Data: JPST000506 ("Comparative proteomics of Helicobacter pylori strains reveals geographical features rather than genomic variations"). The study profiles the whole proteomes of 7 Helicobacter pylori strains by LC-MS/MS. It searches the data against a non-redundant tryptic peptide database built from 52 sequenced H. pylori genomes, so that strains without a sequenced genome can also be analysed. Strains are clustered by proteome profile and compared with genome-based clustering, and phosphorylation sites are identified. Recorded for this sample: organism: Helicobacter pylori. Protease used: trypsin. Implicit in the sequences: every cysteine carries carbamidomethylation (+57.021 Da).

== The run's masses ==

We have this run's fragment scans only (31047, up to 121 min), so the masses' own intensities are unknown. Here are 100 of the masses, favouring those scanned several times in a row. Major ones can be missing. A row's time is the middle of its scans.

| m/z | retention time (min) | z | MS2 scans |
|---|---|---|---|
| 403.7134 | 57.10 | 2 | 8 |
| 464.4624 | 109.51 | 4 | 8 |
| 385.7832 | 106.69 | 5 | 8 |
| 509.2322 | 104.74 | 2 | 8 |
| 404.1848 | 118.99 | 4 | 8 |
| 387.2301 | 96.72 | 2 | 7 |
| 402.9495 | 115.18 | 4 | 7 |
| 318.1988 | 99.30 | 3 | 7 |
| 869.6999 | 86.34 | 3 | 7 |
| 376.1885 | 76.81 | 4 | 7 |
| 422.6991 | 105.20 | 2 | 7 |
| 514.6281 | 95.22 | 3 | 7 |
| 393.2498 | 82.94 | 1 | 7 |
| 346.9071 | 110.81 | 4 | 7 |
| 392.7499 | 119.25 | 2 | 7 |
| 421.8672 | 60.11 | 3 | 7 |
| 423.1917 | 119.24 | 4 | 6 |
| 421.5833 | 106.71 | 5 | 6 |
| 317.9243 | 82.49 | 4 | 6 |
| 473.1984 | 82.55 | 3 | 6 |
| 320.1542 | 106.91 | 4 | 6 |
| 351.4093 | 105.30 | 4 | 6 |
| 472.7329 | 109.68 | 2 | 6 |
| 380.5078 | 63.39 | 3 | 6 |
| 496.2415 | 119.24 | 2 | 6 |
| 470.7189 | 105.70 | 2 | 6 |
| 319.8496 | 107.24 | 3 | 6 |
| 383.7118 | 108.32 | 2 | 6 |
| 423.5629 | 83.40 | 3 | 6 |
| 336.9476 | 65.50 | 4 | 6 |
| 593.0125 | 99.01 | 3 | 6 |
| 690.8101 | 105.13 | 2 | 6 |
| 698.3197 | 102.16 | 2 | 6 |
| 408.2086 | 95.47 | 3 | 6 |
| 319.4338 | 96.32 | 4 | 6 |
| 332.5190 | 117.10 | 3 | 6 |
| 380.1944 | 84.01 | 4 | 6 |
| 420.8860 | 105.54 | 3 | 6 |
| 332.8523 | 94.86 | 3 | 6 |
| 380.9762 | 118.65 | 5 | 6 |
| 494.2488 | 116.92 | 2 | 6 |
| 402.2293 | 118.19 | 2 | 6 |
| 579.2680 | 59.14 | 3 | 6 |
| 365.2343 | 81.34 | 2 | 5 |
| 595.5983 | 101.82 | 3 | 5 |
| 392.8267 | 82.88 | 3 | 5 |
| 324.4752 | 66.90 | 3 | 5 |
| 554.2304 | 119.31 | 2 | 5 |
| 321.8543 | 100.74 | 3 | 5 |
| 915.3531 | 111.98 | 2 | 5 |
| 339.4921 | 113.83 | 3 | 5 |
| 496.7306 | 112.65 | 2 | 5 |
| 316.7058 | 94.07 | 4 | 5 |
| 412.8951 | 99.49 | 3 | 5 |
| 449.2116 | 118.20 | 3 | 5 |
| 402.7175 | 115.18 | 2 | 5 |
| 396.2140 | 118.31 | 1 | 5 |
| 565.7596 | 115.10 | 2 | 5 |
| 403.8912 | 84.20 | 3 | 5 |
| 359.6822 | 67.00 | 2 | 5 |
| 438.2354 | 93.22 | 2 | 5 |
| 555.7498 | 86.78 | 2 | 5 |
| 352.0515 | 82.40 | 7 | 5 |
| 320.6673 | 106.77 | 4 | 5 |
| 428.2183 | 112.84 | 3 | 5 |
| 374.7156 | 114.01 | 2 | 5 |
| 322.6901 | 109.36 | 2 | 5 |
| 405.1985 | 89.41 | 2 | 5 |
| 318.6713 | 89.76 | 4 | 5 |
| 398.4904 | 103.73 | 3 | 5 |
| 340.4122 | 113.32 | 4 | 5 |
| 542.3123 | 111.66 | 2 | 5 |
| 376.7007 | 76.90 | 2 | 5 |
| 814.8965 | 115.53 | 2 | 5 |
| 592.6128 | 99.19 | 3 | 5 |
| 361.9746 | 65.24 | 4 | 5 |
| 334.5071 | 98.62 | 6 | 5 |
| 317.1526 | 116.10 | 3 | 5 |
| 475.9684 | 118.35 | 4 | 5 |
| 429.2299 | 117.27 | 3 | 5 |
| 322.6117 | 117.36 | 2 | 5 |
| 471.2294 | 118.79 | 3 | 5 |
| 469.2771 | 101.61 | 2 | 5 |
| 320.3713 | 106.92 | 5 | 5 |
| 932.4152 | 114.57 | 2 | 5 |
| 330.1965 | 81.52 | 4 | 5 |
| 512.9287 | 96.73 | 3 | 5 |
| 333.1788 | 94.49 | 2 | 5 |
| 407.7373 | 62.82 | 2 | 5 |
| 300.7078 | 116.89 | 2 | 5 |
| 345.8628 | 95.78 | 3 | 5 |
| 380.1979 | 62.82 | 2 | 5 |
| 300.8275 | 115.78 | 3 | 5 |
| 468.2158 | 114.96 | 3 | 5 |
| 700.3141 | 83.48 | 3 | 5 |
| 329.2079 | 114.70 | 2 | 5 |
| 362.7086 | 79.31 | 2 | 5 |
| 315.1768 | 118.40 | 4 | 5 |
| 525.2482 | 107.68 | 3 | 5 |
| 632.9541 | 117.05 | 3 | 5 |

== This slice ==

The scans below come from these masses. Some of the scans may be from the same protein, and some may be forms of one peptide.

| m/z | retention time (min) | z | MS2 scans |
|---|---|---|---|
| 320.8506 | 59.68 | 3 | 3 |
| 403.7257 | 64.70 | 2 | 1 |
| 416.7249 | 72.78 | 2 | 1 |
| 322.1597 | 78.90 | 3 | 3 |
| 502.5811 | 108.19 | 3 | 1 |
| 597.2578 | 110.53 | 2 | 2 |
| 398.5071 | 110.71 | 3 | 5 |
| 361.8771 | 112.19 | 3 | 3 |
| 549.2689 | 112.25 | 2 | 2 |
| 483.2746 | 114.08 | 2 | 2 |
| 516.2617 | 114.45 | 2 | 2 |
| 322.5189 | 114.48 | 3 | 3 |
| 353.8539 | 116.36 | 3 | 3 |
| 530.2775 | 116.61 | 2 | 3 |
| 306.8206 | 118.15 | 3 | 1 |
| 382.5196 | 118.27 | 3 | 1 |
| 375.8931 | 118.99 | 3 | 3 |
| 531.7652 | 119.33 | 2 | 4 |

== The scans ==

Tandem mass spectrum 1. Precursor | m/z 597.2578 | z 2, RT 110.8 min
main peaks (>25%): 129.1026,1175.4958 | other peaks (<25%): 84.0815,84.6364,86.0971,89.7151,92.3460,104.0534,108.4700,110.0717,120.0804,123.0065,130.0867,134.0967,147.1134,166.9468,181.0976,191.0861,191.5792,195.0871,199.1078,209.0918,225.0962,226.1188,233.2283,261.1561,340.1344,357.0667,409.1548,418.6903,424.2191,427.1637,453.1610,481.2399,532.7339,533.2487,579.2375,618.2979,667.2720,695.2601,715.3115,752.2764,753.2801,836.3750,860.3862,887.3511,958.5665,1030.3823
Best match: EPMSMHGYNK (prob. 0.99)
Protein: Transcription elongation factor GreA (greA, A0AAE7DTQ2)
Labelled peaks:
- K-NH3 immonium, 84.0815
- M immonium, 104.0534
- H immonium, 110.0717
- y1-H2O, 129.1026
- y1-NH3, 130.0867
- y1, 147.1134
- internal HG, 195.0871
- a2, 199.1078
- b2-H2O, 209.0918
- y2, 261.1561
- b3-H2O, 340.1344
- y7(2+), 418.6903
- y3, 424.2191
- b4-H2O, 427.1637
- y4, 481.2399
- y9(2+), 532.7339
- y5, 618.2979
- b6-H2O, 695.2601
- b7-H2O, 752.2764
- y7, 836.3750
- b9-NH3, 1030.3823

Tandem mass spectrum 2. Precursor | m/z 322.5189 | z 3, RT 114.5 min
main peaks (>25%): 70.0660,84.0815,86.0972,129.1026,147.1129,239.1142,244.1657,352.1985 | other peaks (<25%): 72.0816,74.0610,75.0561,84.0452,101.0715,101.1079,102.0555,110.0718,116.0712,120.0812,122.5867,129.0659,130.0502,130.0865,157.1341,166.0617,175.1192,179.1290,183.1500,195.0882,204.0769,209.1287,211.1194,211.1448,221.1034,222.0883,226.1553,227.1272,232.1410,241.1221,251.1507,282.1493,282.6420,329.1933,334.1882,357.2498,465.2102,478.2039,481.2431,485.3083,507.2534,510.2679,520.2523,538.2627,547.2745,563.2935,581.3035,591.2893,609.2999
Best match: THLEGALPK (prob. 0.99)
Protein: Fibronectin type-III domain-containing protein (B0X56_01120, A0ABD6QYU7)
Labelled peaks:
- P immonium, 70.0660
- y1(2+), 74.0610
- E-H2O immonium, 84.0452
- K-NH3 immonium, 84.0815
- L/I immonium, 86.0972
- internal GA-CO, 101.0715
- K immonium, 101.1079
- E immonium, 102.0555
- H immonium, 110.0718
- y2(2+), 122.5867
- internal GA, 129.0659
- y1-H2O, 129.1026
- y1-NH3, 130.0865
- y1, 147.1129
- y3(2+), 179.1290
- internal LP-CO, 183.1500
- a2, 211.1194
- internal LP, 211.1448
- b2-H2O, 221.1034
- y2-H2O, 226.1553
- b2, 239.1142
- b4(2+), 241.1221
- y2, 244.1657
- internal HL, 251.1507
- b3-H2O, 334.1882
- b3, 352.1985
- y3, 357.2498
- b4, 481.2431
- y5, 485.3083
- a5, 510.2679
- b5-H2O, 520.2523
- b5, 538.2627
- a6, 581.3035
- b6-H2O, 591.2893
- b6, 609.2999

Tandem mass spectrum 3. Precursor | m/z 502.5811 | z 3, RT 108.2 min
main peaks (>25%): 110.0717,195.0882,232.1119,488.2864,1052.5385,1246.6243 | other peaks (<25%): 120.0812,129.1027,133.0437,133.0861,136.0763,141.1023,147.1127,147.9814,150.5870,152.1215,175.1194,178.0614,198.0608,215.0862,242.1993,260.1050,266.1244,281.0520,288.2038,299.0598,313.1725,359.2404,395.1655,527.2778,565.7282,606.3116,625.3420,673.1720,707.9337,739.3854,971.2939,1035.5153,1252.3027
Best match: CVGHAEINHEALR (prob. 0.75); alternatively CVGHAEINHEAIR (prob. 0.25)
Protein: Cytosine-specific methyltransferase (RGC63_06170, A0AAW9KF21)
Labelled peaks (best match):
- H immonium, 110.0717
- a1, 133.0437
- y1, 175.1194
- internal GH, 195.0882
- a2, 232.1119
- b2, 260.1050
- internal GHA, 266.1244
- y2, 288.2038
- y5(2+), 313.1725
- y3, 359.2404
- internal GHAE, 395.1655
- y4, 488.2864
- b10-NH3(2+), 565.7282
- y5, 625.3420
- y6, 739.3854
- y9-NH3, 1035.5153
- y9, 1052.5385
- y11, 1246.6243

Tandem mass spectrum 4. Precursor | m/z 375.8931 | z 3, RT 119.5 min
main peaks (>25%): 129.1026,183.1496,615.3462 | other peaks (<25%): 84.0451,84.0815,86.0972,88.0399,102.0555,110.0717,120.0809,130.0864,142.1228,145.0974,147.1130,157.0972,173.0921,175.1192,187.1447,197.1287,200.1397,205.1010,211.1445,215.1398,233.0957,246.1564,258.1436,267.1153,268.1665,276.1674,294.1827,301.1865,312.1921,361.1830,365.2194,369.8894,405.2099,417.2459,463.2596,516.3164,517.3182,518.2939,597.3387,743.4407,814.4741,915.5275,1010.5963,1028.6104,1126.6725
Best match: PLTAKPLETR (prob. 0.99)
Protein: Large ribosomal subunit protein uL16 (rplP, P56041)
Labelled peaks:
- E-H2O immonium, 84.0451
- K-NH3 immonium, 84.0815
- L/I immonium, 86.0972
- E immonium, 102.0555
- internal TA-CO, 145.0974
- internal TA, 173.0921
- y1, 175.1192
- a2, 183.1496
- internal LT-CO, 187.1447
- internal LT-H2O, 197.1287
- internal AK, 200.1397
- b2, 211.1445
- internal LT, 215.1398
- y2, 276.1674
- b3-H2O, 294.1827
- internal TAK, 301.1865
- b3, 312.1921
- b4-H2O, 365.2194
- parent-H2O(3+), 369.8894
- y3, 405.2099
- b8-NH3(2+), 417.2459
- y4, 518.2939
- y5-H2O, 597.3387
- y5, 615.3462
- y6, 743.4407
- y7, 814.4741
- y8, 915.5275
- y9-H2O, 1010.5963
- y9, 1028.6104

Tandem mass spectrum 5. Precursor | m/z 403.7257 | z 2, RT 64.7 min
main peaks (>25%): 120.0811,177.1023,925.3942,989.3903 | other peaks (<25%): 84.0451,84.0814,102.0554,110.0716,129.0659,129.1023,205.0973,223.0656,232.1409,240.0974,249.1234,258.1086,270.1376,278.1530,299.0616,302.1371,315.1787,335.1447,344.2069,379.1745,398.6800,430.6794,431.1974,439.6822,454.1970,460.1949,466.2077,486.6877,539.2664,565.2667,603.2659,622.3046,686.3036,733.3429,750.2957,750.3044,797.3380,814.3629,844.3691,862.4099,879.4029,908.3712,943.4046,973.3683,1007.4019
Best match: KITADMK (prob. 0.80); alternatively anything else (prob. 0.20)
Protein: Cytochrome-c oxidase, cbb3-type subunit II (ccoO, A0A496JFL0), if the peptide is right
Labelled peaks:
- K-NH3 immonium, 84.0814
- y1-H2O, 129.1023
- y2, 278.1530
- y5, 565.2667
Probable second peptide in the scan: GFEQM(ox)HSM(ox)GR, 3+, precursor 404.50. Ions: b2 205.0973, y2 232.1409, y3 379.1745, y4 466.2077, y5 603.2659, y6 750.3044, y8 1007.4019

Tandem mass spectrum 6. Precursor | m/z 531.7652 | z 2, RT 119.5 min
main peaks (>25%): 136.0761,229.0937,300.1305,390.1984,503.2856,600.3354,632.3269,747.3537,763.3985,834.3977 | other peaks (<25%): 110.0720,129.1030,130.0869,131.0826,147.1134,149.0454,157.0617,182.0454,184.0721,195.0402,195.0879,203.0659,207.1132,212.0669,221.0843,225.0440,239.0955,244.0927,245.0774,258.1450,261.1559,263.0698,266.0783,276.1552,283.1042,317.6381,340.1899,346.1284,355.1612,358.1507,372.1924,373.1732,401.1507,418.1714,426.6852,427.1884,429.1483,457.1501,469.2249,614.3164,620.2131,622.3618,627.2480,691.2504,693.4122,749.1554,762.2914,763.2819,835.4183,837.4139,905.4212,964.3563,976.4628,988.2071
Best match: NNAYPLENK (prob. 0.99)
Protein: D-lactate dehydrogenase (cytochrome) (HGK51_05840, A0ABD7CDB4)
Labelled peaks:
- y1-H2O, 129.1030
- y1-NH3, 130.0869
- Y immonium, 136.0761
- y1, 147.1134
- b2-NH3, 212.0669
- b2, 229.0937
- internal EN, 244.0927
- y2, 261.1559
- b3-NH3, 283.1042
- b3, 300.1305
- internal PLE, 340.1899
- y3-H2O, 372.1924
- y3-NH3, 373.1732
- y3, 390.1984
- y4, 503.2856
- y5, 600.3354
- y6, 763.3985
Probable second peptide in the scan: DM(ox)GHYAASDEINEK, 3+, precursor 532.56. Ions: b2 263.0698, y2 276.1552, b4 457.1501, b5 620.2131, y5 632.3269, b6 691.2504, y6 747.3537, b7 762.2914, y8 905.4212, y9 976.4628

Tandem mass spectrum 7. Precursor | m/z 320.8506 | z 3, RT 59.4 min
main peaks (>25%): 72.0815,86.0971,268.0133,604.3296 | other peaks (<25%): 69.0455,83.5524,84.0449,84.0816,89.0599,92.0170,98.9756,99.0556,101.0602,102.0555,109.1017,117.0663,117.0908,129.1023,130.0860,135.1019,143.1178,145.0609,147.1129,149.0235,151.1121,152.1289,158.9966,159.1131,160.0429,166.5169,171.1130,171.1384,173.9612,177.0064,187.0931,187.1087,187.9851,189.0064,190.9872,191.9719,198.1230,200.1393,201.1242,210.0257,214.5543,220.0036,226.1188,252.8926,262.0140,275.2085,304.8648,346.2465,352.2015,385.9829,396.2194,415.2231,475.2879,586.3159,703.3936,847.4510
Best match: LGSVEEAKK (prob. 0.99)
Protein: Cytochrome-c oxidase, cbb3-type subunit II (ccoO, A0A496JFL0)
Labelled peaks:
- V immonium, 72.0815
- E-H2O immonium, 84.0449
- K-NH3 immonium, 84.0816
- L/I immonium, 86.0971
- E immonium, 102.0555
- internal GS-CO, 117.0663
- y1-H2O, 129.1023
- y1-NH3, 130.0860
- a2, 143.1178
- internal GS, 145.0609
- y1, 147.1129
- internal SV-CO, 159.1131
- b2, 171.1130
- internal SV, 187.1087
- internal AK, 200.1393
- y2, 275.2085
- y3, 346.2465
- y6(2+), 352.2015
- y8-H2O(2+), 415.2231
- y4, 475.2879
- y5-H2O, 586.3159
- y5, 604.3296
- y6, 703.3936
- y8, 847.4510

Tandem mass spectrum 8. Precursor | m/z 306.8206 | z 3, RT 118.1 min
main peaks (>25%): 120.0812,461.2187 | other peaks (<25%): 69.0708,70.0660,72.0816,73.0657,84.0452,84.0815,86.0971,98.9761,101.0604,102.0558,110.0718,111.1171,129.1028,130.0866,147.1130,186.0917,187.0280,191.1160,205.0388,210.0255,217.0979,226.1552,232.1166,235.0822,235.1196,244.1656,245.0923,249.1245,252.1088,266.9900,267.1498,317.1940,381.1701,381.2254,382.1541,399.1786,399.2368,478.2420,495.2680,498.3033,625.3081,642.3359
Best match: EFFNHPK (prob. 0.99)
Protein: Probable ABC transporter ATP-binding protein PEB1C (EGV97_07120, A0A2A6Y2L2)
Labelled peaks:
- P immonium, 70.0660
- E-H2O immonium, 84.0452
- K-NH3 immonium, 84.0815
- a1, 102.0558
- H immonium, 110.0718
- F immonium, 120.0812
- y1-H2O, 129.1028
- y1-NH3, 130.0866
- y1, 147.1130
- y3(2+), 191.1160
- y2-H2O, 226.1552
- internal HP, 235.1196
- y2, 244.1656
- a2, 249.1245
- internal NH, 252.1088
- y3, 381.2254
- internal FNH, 399.1786
- y4-NH3, 478.2420
- y4, 495.2680
- y5-NH3, 625.3081
- y5, 642.3359

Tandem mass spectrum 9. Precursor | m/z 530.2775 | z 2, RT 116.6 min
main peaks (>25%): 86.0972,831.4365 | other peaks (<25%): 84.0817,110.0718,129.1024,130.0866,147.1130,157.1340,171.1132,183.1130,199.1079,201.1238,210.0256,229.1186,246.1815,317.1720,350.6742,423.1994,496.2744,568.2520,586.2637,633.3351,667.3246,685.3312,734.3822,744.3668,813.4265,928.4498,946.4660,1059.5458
Best match: IDPTHSYVK (prob. 0.99)
Protein: Inorganic pyrophosphatase (ppa, P56153)
Labelled peaks:
- K-NH3 immonium, 84.0817
- L/I immonium, 86.0972
- H immonium, 110.0718
- y1-H2O, 129.1024
- y1-NH3, 130.0866
- y1, 147.1130
- internal PT-CO, 171.1132
- internal PT, 199.1079
- a2, 201.1238
- b2, 229.1186
- y2, 246.1815
- y5(2+), 317.1720
- internal PTHS, 423.1994
- y4, 496.2744
- internal PTHSY, 586.2637
- y5, 633.3351
- internal PTHSYV, 685.3312
- y6, 734.3822
- y7-H2O, 813.4265
- y7, 831.4365
- y8-H2O, 928.4498
- y8, 946.4660
- parent, 1059.5458

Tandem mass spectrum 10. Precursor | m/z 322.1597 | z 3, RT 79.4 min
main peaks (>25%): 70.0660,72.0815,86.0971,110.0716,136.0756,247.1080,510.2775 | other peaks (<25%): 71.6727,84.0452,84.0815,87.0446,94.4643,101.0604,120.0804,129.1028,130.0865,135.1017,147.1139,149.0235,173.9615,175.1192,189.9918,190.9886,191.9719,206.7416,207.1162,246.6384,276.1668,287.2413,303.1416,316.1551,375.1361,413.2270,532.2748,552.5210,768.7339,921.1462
Best match: QYYPHTR (prob. 0.90)
Protein: Menaquinone biosynthesis decarboxylase (DD751_02925, A0A496H9E0) (or a close relative)
Labelled peaks:
- P immonium, 70.0660
- Q-NH3 immonium, 84.0452
- H immonium, 110.0716
- Y immonium, 136.0756
- y1, 175.1192
- y3(2+), 207.1162
- y4-H2O(2+), 246.6384
- y2, 276.1668
- parent-H2O(3+), 316.1551
- y3, 413.2270
- y4, 510.2775

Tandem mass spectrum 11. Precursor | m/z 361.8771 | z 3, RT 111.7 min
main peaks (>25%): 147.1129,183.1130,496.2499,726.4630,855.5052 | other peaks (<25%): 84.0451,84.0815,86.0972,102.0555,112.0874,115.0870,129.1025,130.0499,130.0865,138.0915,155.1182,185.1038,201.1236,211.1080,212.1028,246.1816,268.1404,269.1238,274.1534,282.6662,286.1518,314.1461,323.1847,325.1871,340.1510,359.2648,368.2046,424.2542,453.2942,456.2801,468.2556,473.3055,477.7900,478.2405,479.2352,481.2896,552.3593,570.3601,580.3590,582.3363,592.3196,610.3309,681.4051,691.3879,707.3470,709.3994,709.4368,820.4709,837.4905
Best match: EVERPNIVK (prob. 0.99)
Protein: Transcription elongation factor GreA (greA, A0AAE7DTQ2)
Labelled peaks:
- E-H2O immonium, 84.0451
- K-NH3 immonium, 84.0815
- L/I immonium, 86.0972
- a1, 102.0555
- R-NH3 immonium, 112.0874
- y1-H2O, 129.1025
- y1-NH3, 130.0865
- y1, 147.1129
- a2, 201.1236
- b2-H2O, 211.1080
- internal PN, 212.1028
- y2, 246.1816
- internal ER-H2O, 268.1404
- internal ER, 286.1518
- internal PNI, 325.1871
- b3-H2O, 340.1510
- y3, 359.2648
- internal RPN, 368.2046
- internal PNIV, 424.2542
- y4-NH3, 456.2801
- y4, 473.3055
- y8(2+), 477.7900
- internal RPNI, 481.2896
- b4-H2O, 496.2499
- y5, 570.3601
- b6-H2O, 707.3470
- y6-NH3, 709.4368
- y6, 726.4630
- y7-H2O, 837.4905
- y7, 855.5052

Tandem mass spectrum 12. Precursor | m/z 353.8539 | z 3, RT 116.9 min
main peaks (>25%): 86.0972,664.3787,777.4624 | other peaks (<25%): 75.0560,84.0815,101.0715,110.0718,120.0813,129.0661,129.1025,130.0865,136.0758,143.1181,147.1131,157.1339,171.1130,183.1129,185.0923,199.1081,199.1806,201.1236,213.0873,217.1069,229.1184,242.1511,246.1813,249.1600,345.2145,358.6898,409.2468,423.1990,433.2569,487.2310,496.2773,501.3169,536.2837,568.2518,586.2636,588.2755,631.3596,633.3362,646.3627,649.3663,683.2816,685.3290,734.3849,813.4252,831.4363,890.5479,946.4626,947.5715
The same neutral mass as scan 9, at another charge and at about the same time. Shared peaks include scan 9's b2, y1, y2, y4, y5, y6, y7 and y8.
Best match: IDPTHSYVK (prob. 0.99)
Protein: Inorganic pyrophosphatase (ppa, P56153)
Labelled peaks:
- K-NH3 immonium, 84.0815
- L/I immonium, 86.0972
- H immonium, 110.0718
- y1-H2O, 129.1025
- y1-NH3, 130.0865
- Y immonium, 136.0758
- y1, 147.1131
- internal PT-CO, 171.1130
- internal DP-CO, 185.0923
- internal PT, 199.1081
- a2, 201.1236
- internal DP, 213.0873
- b2, 229.1184
- y2, 246.1813
- y6-H2O(2+), 358.6898
- y3, 409.2468
- internal PTHS, 423.1990
- internal HSYV, 487.2310
- y4, 496.2773
- internal PTHSY, 586.2636
- y5, 633.3362
- internal PTHSYV, 685.3290
- y6, 734.3849
- y7-H2O, 813.4252
- y7, 831.4363
- y8, 946.4626

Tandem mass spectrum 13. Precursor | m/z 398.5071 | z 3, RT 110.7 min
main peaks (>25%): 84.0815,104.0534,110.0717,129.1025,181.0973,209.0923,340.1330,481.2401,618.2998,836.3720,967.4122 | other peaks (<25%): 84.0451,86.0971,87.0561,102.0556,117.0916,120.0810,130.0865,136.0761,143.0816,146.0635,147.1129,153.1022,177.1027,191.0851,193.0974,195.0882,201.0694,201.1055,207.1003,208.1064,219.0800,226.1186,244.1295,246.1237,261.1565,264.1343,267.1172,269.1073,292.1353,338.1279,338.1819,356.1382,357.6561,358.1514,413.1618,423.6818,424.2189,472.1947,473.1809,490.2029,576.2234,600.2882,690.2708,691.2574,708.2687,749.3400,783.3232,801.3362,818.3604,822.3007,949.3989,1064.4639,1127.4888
Same neutral mass as scan 1, at another charge and at about the same time. Recurring here: that scan's y1, y2, y3, y4, y5 and y7.
Best match: EPMSMHGYNK (prob. 0.99)
Protein: Transcription elongation factor GreA (greA, A0AAE7DTQ2)
Labelled peaks:
- E-H2O immonium, 84.0451
- K-NH3 immonium, 84.0815
- N immonium, 87.0561
- a1, 102.0556
- M immonium, 104.0534
- H immonium, 110.0717
- y1-H2O, 129.1025
- y1-NH3, 130.0865
- Y immonium, 136.0761
- y1, 147.1129
- internal MS-CO, 191.0851
- internal HG, 195.0882
- internal MS-H2O, 201.0694
- b2-H2O, 209.0923
- internal MS, 219.0800
- y2-NH3, 244.1295
- y2, 261.1565
- internal MH, 269.1073
- internal SMH-H2O, 338.1279
- b3-H2O, 340.1330
- internal SMH, 356.1382
- internal HGY, 358.1514
- internal SMHG, 413.1618
- y3, 424.2189
- internal HGYN, 472.1947
- y4, 481.2401
- y5, 618.2998
- y6, 749.3400
- y7-H2O, 818.3604
- y7, 836.3720
- y8-H2O, 949.3989
- y8, 967.4122
- y9, 1064.4639

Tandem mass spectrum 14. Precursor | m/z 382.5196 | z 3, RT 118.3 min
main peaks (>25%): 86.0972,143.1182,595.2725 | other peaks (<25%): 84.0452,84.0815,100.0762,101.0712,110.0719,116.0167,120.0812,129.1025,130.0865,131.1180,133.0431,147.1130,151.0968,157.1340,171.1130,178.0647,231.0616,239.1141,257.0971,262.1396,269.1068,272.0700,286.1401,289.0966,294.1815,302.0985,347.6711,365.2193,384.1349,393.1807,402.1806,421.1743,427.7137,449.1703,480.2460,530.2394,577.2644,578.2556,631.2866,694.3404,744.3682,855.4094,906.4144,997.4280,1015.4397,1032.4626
Best match: LCQLTHMDK (prob. 0.99)
Protein: Adenosylmethionine-8-amino-7-oxononanoate aminotransferase (bioA, A0A438ZH22)
Labelled peaks:
- Q-NH3 immonium, 84.0452
- K-NH3 immonium, 84.0815
- L/I immonium, 86.0972
- Q immonium, 101.0712
- H immonium, 110.0719
- y1-H2O, 129.1025
- y1-NH3, 130.0865
- C(cam) immonium, 133.0431
- y1, 147.1130
- y2, 262.1396
- internal HMD, 384.1349
- y3, 393.1807
- b3, 402.1806
- y7-H2O(2+), 427.7137
- y4, 530.2394
- y5, 631.2866
- y6, 744.3682
- y7-NH3, 855.4094
- y8-NH3, 1015.4397
- y8, 1032.4626
Probable second peptide in the scan: AVDDAFK, 2+, precursor 383.19. Ions: b2 171.1130, b3 286.1401, y2 294.1815, y3 365.2193, y4 480.2460, y5 595.2725, y6 694.3404

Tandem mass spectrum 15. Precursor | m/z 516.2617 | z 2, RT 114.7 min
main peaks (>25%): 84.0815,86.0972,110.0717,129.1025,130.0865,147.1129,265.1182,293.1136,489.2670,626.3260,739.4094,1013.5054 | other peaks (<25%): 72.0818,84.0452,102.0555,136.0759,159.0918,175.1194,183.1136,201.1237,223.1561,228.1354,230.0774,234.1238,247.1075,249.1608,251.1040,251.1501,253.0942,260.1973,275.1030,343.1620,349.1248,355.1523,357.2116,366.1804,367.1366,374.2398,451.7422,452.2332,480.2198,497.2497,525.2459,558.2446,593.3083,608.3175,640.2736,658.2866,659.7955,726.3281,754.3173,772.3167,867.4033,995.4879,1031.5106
Best match: EYLHDNIK (prob. 0.99)
Protein: S-adenosylmethionine synthase (metK, P56460)
Labelled peaks:
- E-H2O immonium, 84.0452
- K-NH3 immonium, 84.0815
- L/I immonium, 86.0972
- a1, 102.0555
- H immonium, 110.0717
- y1-H2O, 129.1025
- y1-NH3, 130.0865
- Y immonium, 136.0759
- y1, 147.1129
- internal LH-CO, 223.1561
- internal NI, 228.1354
- internal DN, 230.0774
- internal LH, 251.1501
- internal HD, 253.0942
- y2, 260.1973
- a2, 265.1182
- b2-H2O, 275.1030
- b2, 293.1136
- internal DNI, 343.1620
- y3-NH3, 357.2116
- internal LHD, 366.1804
- internal HDN, 367.1366
- y3, 374.2398
- y7(2+), 451.7422
- internal LHDN, 480.2198
- y4, 489.2670
- b4-H2O, 525.2459
- y5-H2O, 608.3175
- y5, 626.3260
- b5-H2O, 640.2736
- b5, 658.2866
- y6, 739.4094
- b6-H2O, 754.3173
- b7-H2O, 867.4033
- parent, 1031.5106

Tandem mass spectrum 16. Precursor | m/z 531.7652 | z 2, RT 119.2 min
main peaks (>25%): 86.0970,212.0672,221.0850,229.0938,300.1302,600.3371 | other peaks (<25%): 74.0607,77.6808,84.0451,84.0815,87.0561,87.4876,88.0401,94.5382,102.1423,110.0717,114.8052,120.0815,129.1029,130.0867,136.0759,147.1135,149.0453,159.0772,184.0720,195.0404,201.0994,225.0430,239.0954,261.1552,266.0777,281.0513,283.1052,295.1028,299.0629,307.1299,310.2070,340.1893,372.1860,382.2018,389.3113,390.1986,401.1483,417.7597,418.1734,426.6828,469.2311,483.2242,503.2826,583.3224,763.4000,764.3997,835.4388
Same precursor as scan 6 and at about the same time. The peaks in common include that scan's b2, b3, y1, y2, y3, y4, y5 and y6.
Best match: NNAYPLENK (prob. 0.99)
Protein: D-lactate dehydrogenase (cytochrome) (HGK51_05840, A0ABD7CDB4)
Labelled peaks:
- E-H2O immonium, 84.0451
- K-NH3 immonium, 84.0815
- L/I immonium, 86.0970
- a1, 87.0561
- y1-H2O, 129.1029
- y1-NH3, 130.0867
- Y immonium, 136.0759
- y1, 147.1135
- a2, 201.0994
- b2-NH3, 212.0672
- b2, 229.0938
- y2, 261.1552
- b3-NH3, 283.1052
- b3, 300.1302
- internal PLE, 340.1893
- y3-H2O, 372.1860
- y6(2+), 382.2018
- y3, 390.1986
- y4, 503.2826
- y5, 600.3371
- y6, 763.4000

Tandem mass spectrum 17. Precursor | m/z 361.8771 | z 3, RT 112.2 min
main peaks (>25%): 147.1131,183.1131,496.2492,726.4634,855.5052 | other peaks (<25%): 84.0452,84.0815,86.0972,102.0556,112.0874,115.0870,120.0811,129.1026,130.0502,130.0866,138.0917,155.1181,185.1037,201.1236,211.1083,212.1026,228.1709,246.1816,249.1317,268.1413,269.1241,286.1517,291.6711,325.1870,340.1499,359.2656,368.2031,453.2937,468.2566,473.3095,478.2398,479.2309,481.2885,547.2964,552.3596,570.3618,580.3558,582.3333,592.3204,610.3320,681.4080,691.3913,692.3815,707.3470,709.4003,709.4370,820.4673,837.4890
The same precursor as scan 11. The peaks in common include scan 11's y1, y2, y3, y4, y5, y6 and y7.
Best match: EVERPNIVK (prob. 0.99)
Protein: Transcription elongation factor GreA (greA, A0AAE7DTQ2)
Labelled peaks:
- E-H2O immonium, 84.0452
- K-NH3 immonium, 84.0815
- L/I immonium, 86.0972
- a1, 102.0556
- R-NH3 immonium, 112.0874
- y1-H2O, 129.1026
- y1-NH3, 130.0866
- y1, 147.1131
- a2, 201.1236
- b2-H2O, 211.1083
- internal PN, 212.1026
- y2-H2O, 228.1709
- y2, 246.1816
- internal ER-H2O, 268.1413
- internal ER, 286.1517
- internal PNI, 325.1870
- b3-H2O, 340.1499
- y3, 359.2656
- internal RPN, 368.2031
- y4, 473.3095
- internal RPNI, 481.2885
- b4-H2O, 496.2492
- y5, 570.3618
- b6-H2O, 707.3470
- y6-NH3, 709.4370
- y6, 726.4634
- y7-H2O, 837.4890
- y7, 855.5052

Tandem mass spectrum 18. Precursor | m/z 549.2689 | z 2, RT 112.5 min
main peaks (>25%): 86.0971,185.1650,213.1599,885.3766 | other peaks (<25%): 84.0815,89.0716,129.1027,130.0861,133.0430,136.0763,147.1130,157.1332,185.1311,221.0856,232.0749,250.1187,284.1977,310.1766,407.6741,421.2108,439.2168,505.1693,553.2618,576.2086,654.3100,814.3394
Best match: VLACTNEYK (prob. 0.99)
Protein: ATP synthase gamma chain (atpG, P56082)
Labelled peaks:
- K-NH3 immonium, 84.0815
- L/I immonium, 86.0971
- y1-H2O, 129.1027
- y1-NH3, 130.0861
- C(cam) immonium, 133.0430
- Y immonium, 136.0763
- y1, 147.1130
- a2, 185.1650
- b2, 213.1599
- internal AC, 232.0749
- b3, 284.1977
- y2, 310.1766
- y6(2+), 407.6741
- y3-H2O, 421.2108
- y3, 439.2168
- internal CTNE, 505.1693
- y4, 553.2618
- y5, 654.3100
- y6, 814.3394
- y7, 885.3766

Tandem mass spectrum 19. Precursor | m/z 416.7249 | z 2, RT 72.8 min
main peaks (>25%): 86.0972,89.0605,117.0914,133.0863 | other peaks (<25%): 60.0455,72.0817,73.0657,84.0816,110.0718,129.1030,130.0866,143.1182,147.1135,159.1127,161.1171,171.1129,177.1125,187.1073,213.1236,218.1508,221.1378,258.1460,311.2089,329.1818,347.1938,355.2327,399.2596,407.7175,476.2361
Against scan 7, the neutral mass is about 128.09 Da lighter. The peaks in common include that scan's b2 and y1. Moved by the same mass: scan 7's y3 to 218.1508 (y2 here), y4 to 347.1938 (y3 here), y5 to 476.2361 (y4 here).
Best match: LGSVEEAK (prob. 0.99)
Protein: Cytochrome-c oxidase, cbb3-type subunit II (ccoO, A0A496JFL0)
Labelled peaks:
- S immonium, 60.0455
- V immonium, 72.0817
- K-NH3 immonium, 84.0816
- L/I immonium, 86.0972
- y1-H2O, 129.1030
- y1-NH3, 130.0866
- a2, 143.1182
- y1, 147.1135
- internal SV-CO, 159.1127
- b2, 171.1129
- internal SV, 187.1073
- y2, 218.1508
- b3, 258.1460
- y3-H2O, 329.1818
- y3, 347.1938
- parent-H2O(2+), 407.7175
- y4, 476.2361

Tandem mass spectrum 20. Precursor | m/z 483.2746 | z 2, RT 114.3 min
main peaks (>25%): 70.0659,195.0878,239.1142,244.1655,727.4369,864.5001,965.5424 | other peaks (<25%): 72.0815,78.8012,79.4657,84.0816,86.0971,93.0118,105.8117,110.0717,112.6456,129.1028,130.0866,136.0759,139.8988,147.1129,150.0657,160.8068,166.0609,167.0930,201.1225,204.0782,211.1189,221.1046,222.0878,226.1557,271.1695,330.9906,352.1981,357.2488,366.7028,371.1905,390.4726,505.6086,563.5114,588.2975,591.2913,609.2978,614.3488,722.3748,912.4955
The same neutral mass as scan 2, at another charge and at about the same time. The peaks in common include that scan's b2, b3, b6, y1, y2 and y3.
Best match: THLEGALPK (prob. 0.99)
Protein: Fibronectin type-III domain-containing protein (B0X56_01120, A0ABD6QYU7)
Labelled peaks:
- P immonium, 70.0659
- K-NH3 immonium, 84.0816
- L/I immonium, 86.0971
- H immonium, 110.0717
- y1-H2O, 129.1028
- y1-NH3, 130.0866
- y1, 147.1129
- a2, 211.1189
- b2-H2O, 221.1046
- y2-H2O, 226.1557
- b2, 239.1142
- y2, 244.1655
- b3, 352.1981
- y3, 357.2488
- internal LEGA, 371.1905
- b6-H2O, 591.2913
- b6, 609.2978
- y6, 614.3488
- b7, 722.3748
- y7, 727.4369
- y8, 864.5001
- parent, 965.5424

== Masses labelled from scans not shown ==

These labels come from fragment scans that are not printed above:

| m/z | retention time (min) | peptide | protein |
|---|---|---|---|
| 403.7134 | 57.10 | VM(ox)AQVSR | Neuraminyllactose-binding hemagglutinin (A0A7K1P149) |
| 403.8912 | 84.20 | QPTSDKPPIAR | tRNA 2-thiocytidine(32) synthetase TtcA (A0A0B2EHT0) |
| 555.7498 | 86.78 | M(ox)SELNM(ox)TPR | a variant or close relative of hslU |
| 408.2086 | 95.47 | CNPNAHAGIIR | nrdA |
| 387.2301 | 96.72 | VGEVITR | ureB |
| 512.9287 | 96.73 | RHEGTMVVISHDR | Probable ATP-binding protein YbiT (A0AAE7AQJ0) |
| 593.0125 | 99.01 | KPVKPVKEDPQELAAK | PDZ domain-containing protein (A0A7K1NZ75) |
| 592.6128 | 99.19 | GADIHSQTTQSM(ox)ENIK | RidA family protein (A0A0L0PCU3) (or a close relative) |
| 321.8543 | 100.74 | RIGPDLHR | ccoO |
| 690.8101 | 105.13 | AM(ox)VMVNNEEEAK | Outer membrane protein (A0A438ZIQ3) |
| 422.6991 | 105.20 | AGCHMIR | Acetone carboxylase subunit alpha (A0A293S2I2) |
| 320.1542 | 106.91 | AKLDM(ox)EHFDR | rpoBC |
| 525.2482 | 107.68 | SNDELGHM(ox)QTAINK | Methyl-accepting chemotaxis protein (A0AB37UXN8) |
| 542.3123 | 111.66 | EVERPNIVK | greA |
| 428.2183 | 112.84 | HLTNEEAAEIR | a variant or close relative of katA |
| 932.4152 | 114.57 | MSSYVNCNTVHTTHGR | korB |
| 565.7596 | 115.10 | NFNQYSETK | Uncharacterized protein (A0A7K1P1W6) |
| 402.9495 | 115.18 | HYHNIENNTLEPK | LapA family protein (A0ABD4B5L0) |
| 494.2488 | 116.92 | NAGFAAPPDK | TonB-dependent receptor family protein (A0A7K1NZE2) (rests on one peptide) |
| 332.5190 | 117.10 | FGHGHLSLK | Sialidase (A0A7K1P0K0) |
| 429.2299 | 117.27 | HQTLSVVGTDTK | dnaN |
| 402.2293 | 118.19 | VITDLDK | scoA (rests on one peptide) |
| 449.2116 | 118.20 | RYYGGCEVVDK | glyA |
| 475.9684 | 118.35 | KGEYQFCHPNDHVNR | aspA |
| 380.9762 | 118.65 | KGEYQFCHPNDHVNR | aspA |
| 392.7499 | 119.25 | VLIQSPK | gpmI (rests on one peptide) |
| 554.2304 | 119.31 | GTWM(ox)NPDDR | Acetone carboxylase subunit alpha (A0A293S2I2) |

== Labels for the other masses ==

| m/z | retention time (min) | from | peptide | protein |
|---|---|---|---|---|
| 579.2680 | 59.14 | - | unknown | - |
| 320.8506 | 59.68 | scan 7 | LGSVEEAKK | ccoO |
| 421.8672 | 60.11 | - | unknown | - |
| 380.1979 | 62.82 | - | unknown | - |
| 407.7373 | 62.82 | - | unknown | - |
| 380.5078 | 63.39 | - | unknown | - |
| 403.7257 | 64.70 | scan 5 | KITADMK (uncertain) | ccoO, if the peptide is right |
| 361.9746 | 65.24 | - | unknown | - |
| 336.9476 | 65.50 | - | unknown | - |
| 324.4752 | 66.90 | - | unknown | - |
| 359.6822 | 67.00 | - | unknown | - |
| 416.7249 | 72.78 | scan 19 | LGSVEEAK | ccoO |
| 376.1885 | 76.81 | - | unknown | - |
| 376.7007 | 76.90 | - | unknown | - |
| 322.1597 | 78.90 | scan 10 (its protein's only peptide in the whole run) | QYYPHTR | Menaquinone biosynthesis decarboxylase (A0A496H9E0) (or a close relative) (rests on one peptide) |
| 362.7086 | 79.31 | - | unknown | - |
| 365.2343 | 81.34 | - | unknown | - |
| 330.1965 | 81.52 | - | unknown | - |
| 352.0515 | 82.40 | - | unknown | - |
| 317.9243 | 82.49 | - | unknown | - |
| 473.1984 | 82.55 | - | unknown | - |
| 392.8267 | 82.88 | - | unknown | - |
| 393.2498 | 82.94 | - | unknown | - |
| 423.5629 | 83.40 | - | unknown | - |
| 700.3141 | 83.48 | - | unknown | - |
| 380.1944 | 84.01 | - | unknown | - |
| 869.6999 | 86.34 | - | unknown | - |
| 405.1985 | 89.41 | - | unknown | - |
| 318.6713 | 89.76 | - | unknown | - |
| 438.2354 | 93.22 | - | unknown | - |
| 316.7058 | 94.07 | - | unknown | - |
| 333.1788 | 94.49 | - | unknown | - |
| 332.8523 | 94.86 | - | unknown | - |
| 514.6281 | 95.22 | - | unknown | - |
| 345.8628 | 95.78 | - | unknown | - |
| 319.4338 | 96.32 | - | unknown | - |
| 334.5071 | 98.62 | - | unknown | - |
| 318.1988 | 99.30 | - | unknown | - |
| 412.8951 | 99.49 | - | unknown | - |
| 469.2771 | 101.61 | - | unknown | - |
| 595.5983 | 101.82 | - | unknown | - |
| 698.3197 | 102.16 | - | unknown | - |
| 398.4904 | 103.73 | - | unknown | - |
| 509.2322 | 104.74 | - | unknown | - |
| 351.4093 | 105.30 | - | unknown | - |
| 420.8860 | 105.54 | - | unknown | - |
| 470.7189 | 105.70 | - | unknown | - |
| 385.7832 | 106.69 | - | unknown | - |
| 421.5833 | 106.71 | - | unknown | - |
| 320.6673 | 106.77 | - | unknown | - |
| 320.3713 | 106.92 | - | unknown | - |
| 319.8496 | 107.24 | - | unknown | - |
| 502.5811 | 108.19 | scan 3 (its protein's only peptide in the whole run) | CVGHAEINHEALR (I or L uncertain) | Cytosine-specific methyltransferase (A0AAW9KF21) (rests on one peptide) |
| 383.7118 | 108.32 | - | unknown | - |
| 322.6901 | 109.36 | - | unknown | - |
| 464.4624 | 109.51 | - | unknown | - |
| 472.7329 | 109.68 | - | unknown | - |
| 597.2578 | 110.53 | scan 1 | EPMSMHGYNK | greA |
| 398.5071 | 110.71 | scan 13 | EPMSMHGYNK | greA |
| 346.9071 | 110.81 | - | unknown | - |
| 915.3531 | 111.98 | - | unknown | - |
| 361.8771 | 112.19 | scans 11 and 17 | EVERPNIVK | greA |
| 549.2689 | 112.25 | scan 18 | VLACTNEYK | atpG |
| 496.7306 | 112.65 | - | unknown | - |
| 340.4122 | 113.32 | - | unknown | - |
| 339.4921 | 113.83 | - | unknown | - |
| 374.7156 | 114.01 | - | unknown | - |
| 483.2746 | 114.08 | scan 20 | THLEGALPK | Fibronectin type-III domain-containing protein (A0ABD6QYU7) |
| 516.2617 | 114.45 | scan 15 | EYLHDNIK | metK |
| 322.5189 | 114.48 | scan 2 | THLEGALPK | Fibronectin type-III domain-containing protein (A0ABD6QYU7) |
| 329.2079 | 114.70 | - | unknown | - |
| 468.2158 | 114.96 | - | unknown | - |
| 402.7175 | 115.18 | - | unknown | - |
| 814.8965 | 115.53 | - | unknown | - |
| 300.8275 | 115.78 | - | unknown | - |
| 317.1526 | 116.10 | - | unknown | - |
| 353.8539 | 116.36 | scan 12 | IDPTHSYVK | ppa |
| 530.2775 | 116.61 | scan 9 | IDPTHSYVK | ppa |
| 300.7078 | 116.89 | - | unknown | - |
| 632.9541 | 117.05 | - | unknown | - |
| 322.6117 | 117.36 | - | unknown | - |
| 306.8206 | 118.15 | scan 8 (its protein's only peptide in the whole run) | EFFNHPK | Probable ABC transporter ATP-binding protein PEB1C (A0A2A6Y2L2) (rests on one peptide) |
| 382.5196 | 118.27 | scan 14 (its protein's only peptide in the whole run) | LCQLTHMDK | bioA (rests on one peptide) |
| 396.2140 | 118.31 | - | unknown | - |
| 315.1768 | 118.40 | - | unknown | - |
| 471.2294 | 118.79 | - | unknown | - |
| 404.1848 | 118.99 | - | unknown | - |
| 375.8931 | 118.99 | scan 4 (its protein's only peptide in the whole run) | PLTAKPLETR | rplP (rests on one peptide) |
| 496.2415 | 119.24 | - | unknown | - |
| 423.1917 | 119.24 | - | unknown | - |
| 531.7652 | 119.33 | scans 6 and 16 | NNAYPLENK | D-lactate dehydrogenase (cytochrome) (A0ABD7CDB4) |

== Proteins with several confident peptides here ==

- Scans 1, 11, 13 and 17: 2 peptides of Transcription elongation factor GreA (greA, A0AAE7DTQ2). These scans cover residues 4-13 and 23-31 of its 164 residues.
- Scans 7 and 19: 2 peptides of Cytochrome-c oxidase, cbb3-type subunit II (ccoO, A0A496JFL0). These scans cover residues 172-180 of its 232 residues. Scan 5 may belong here too.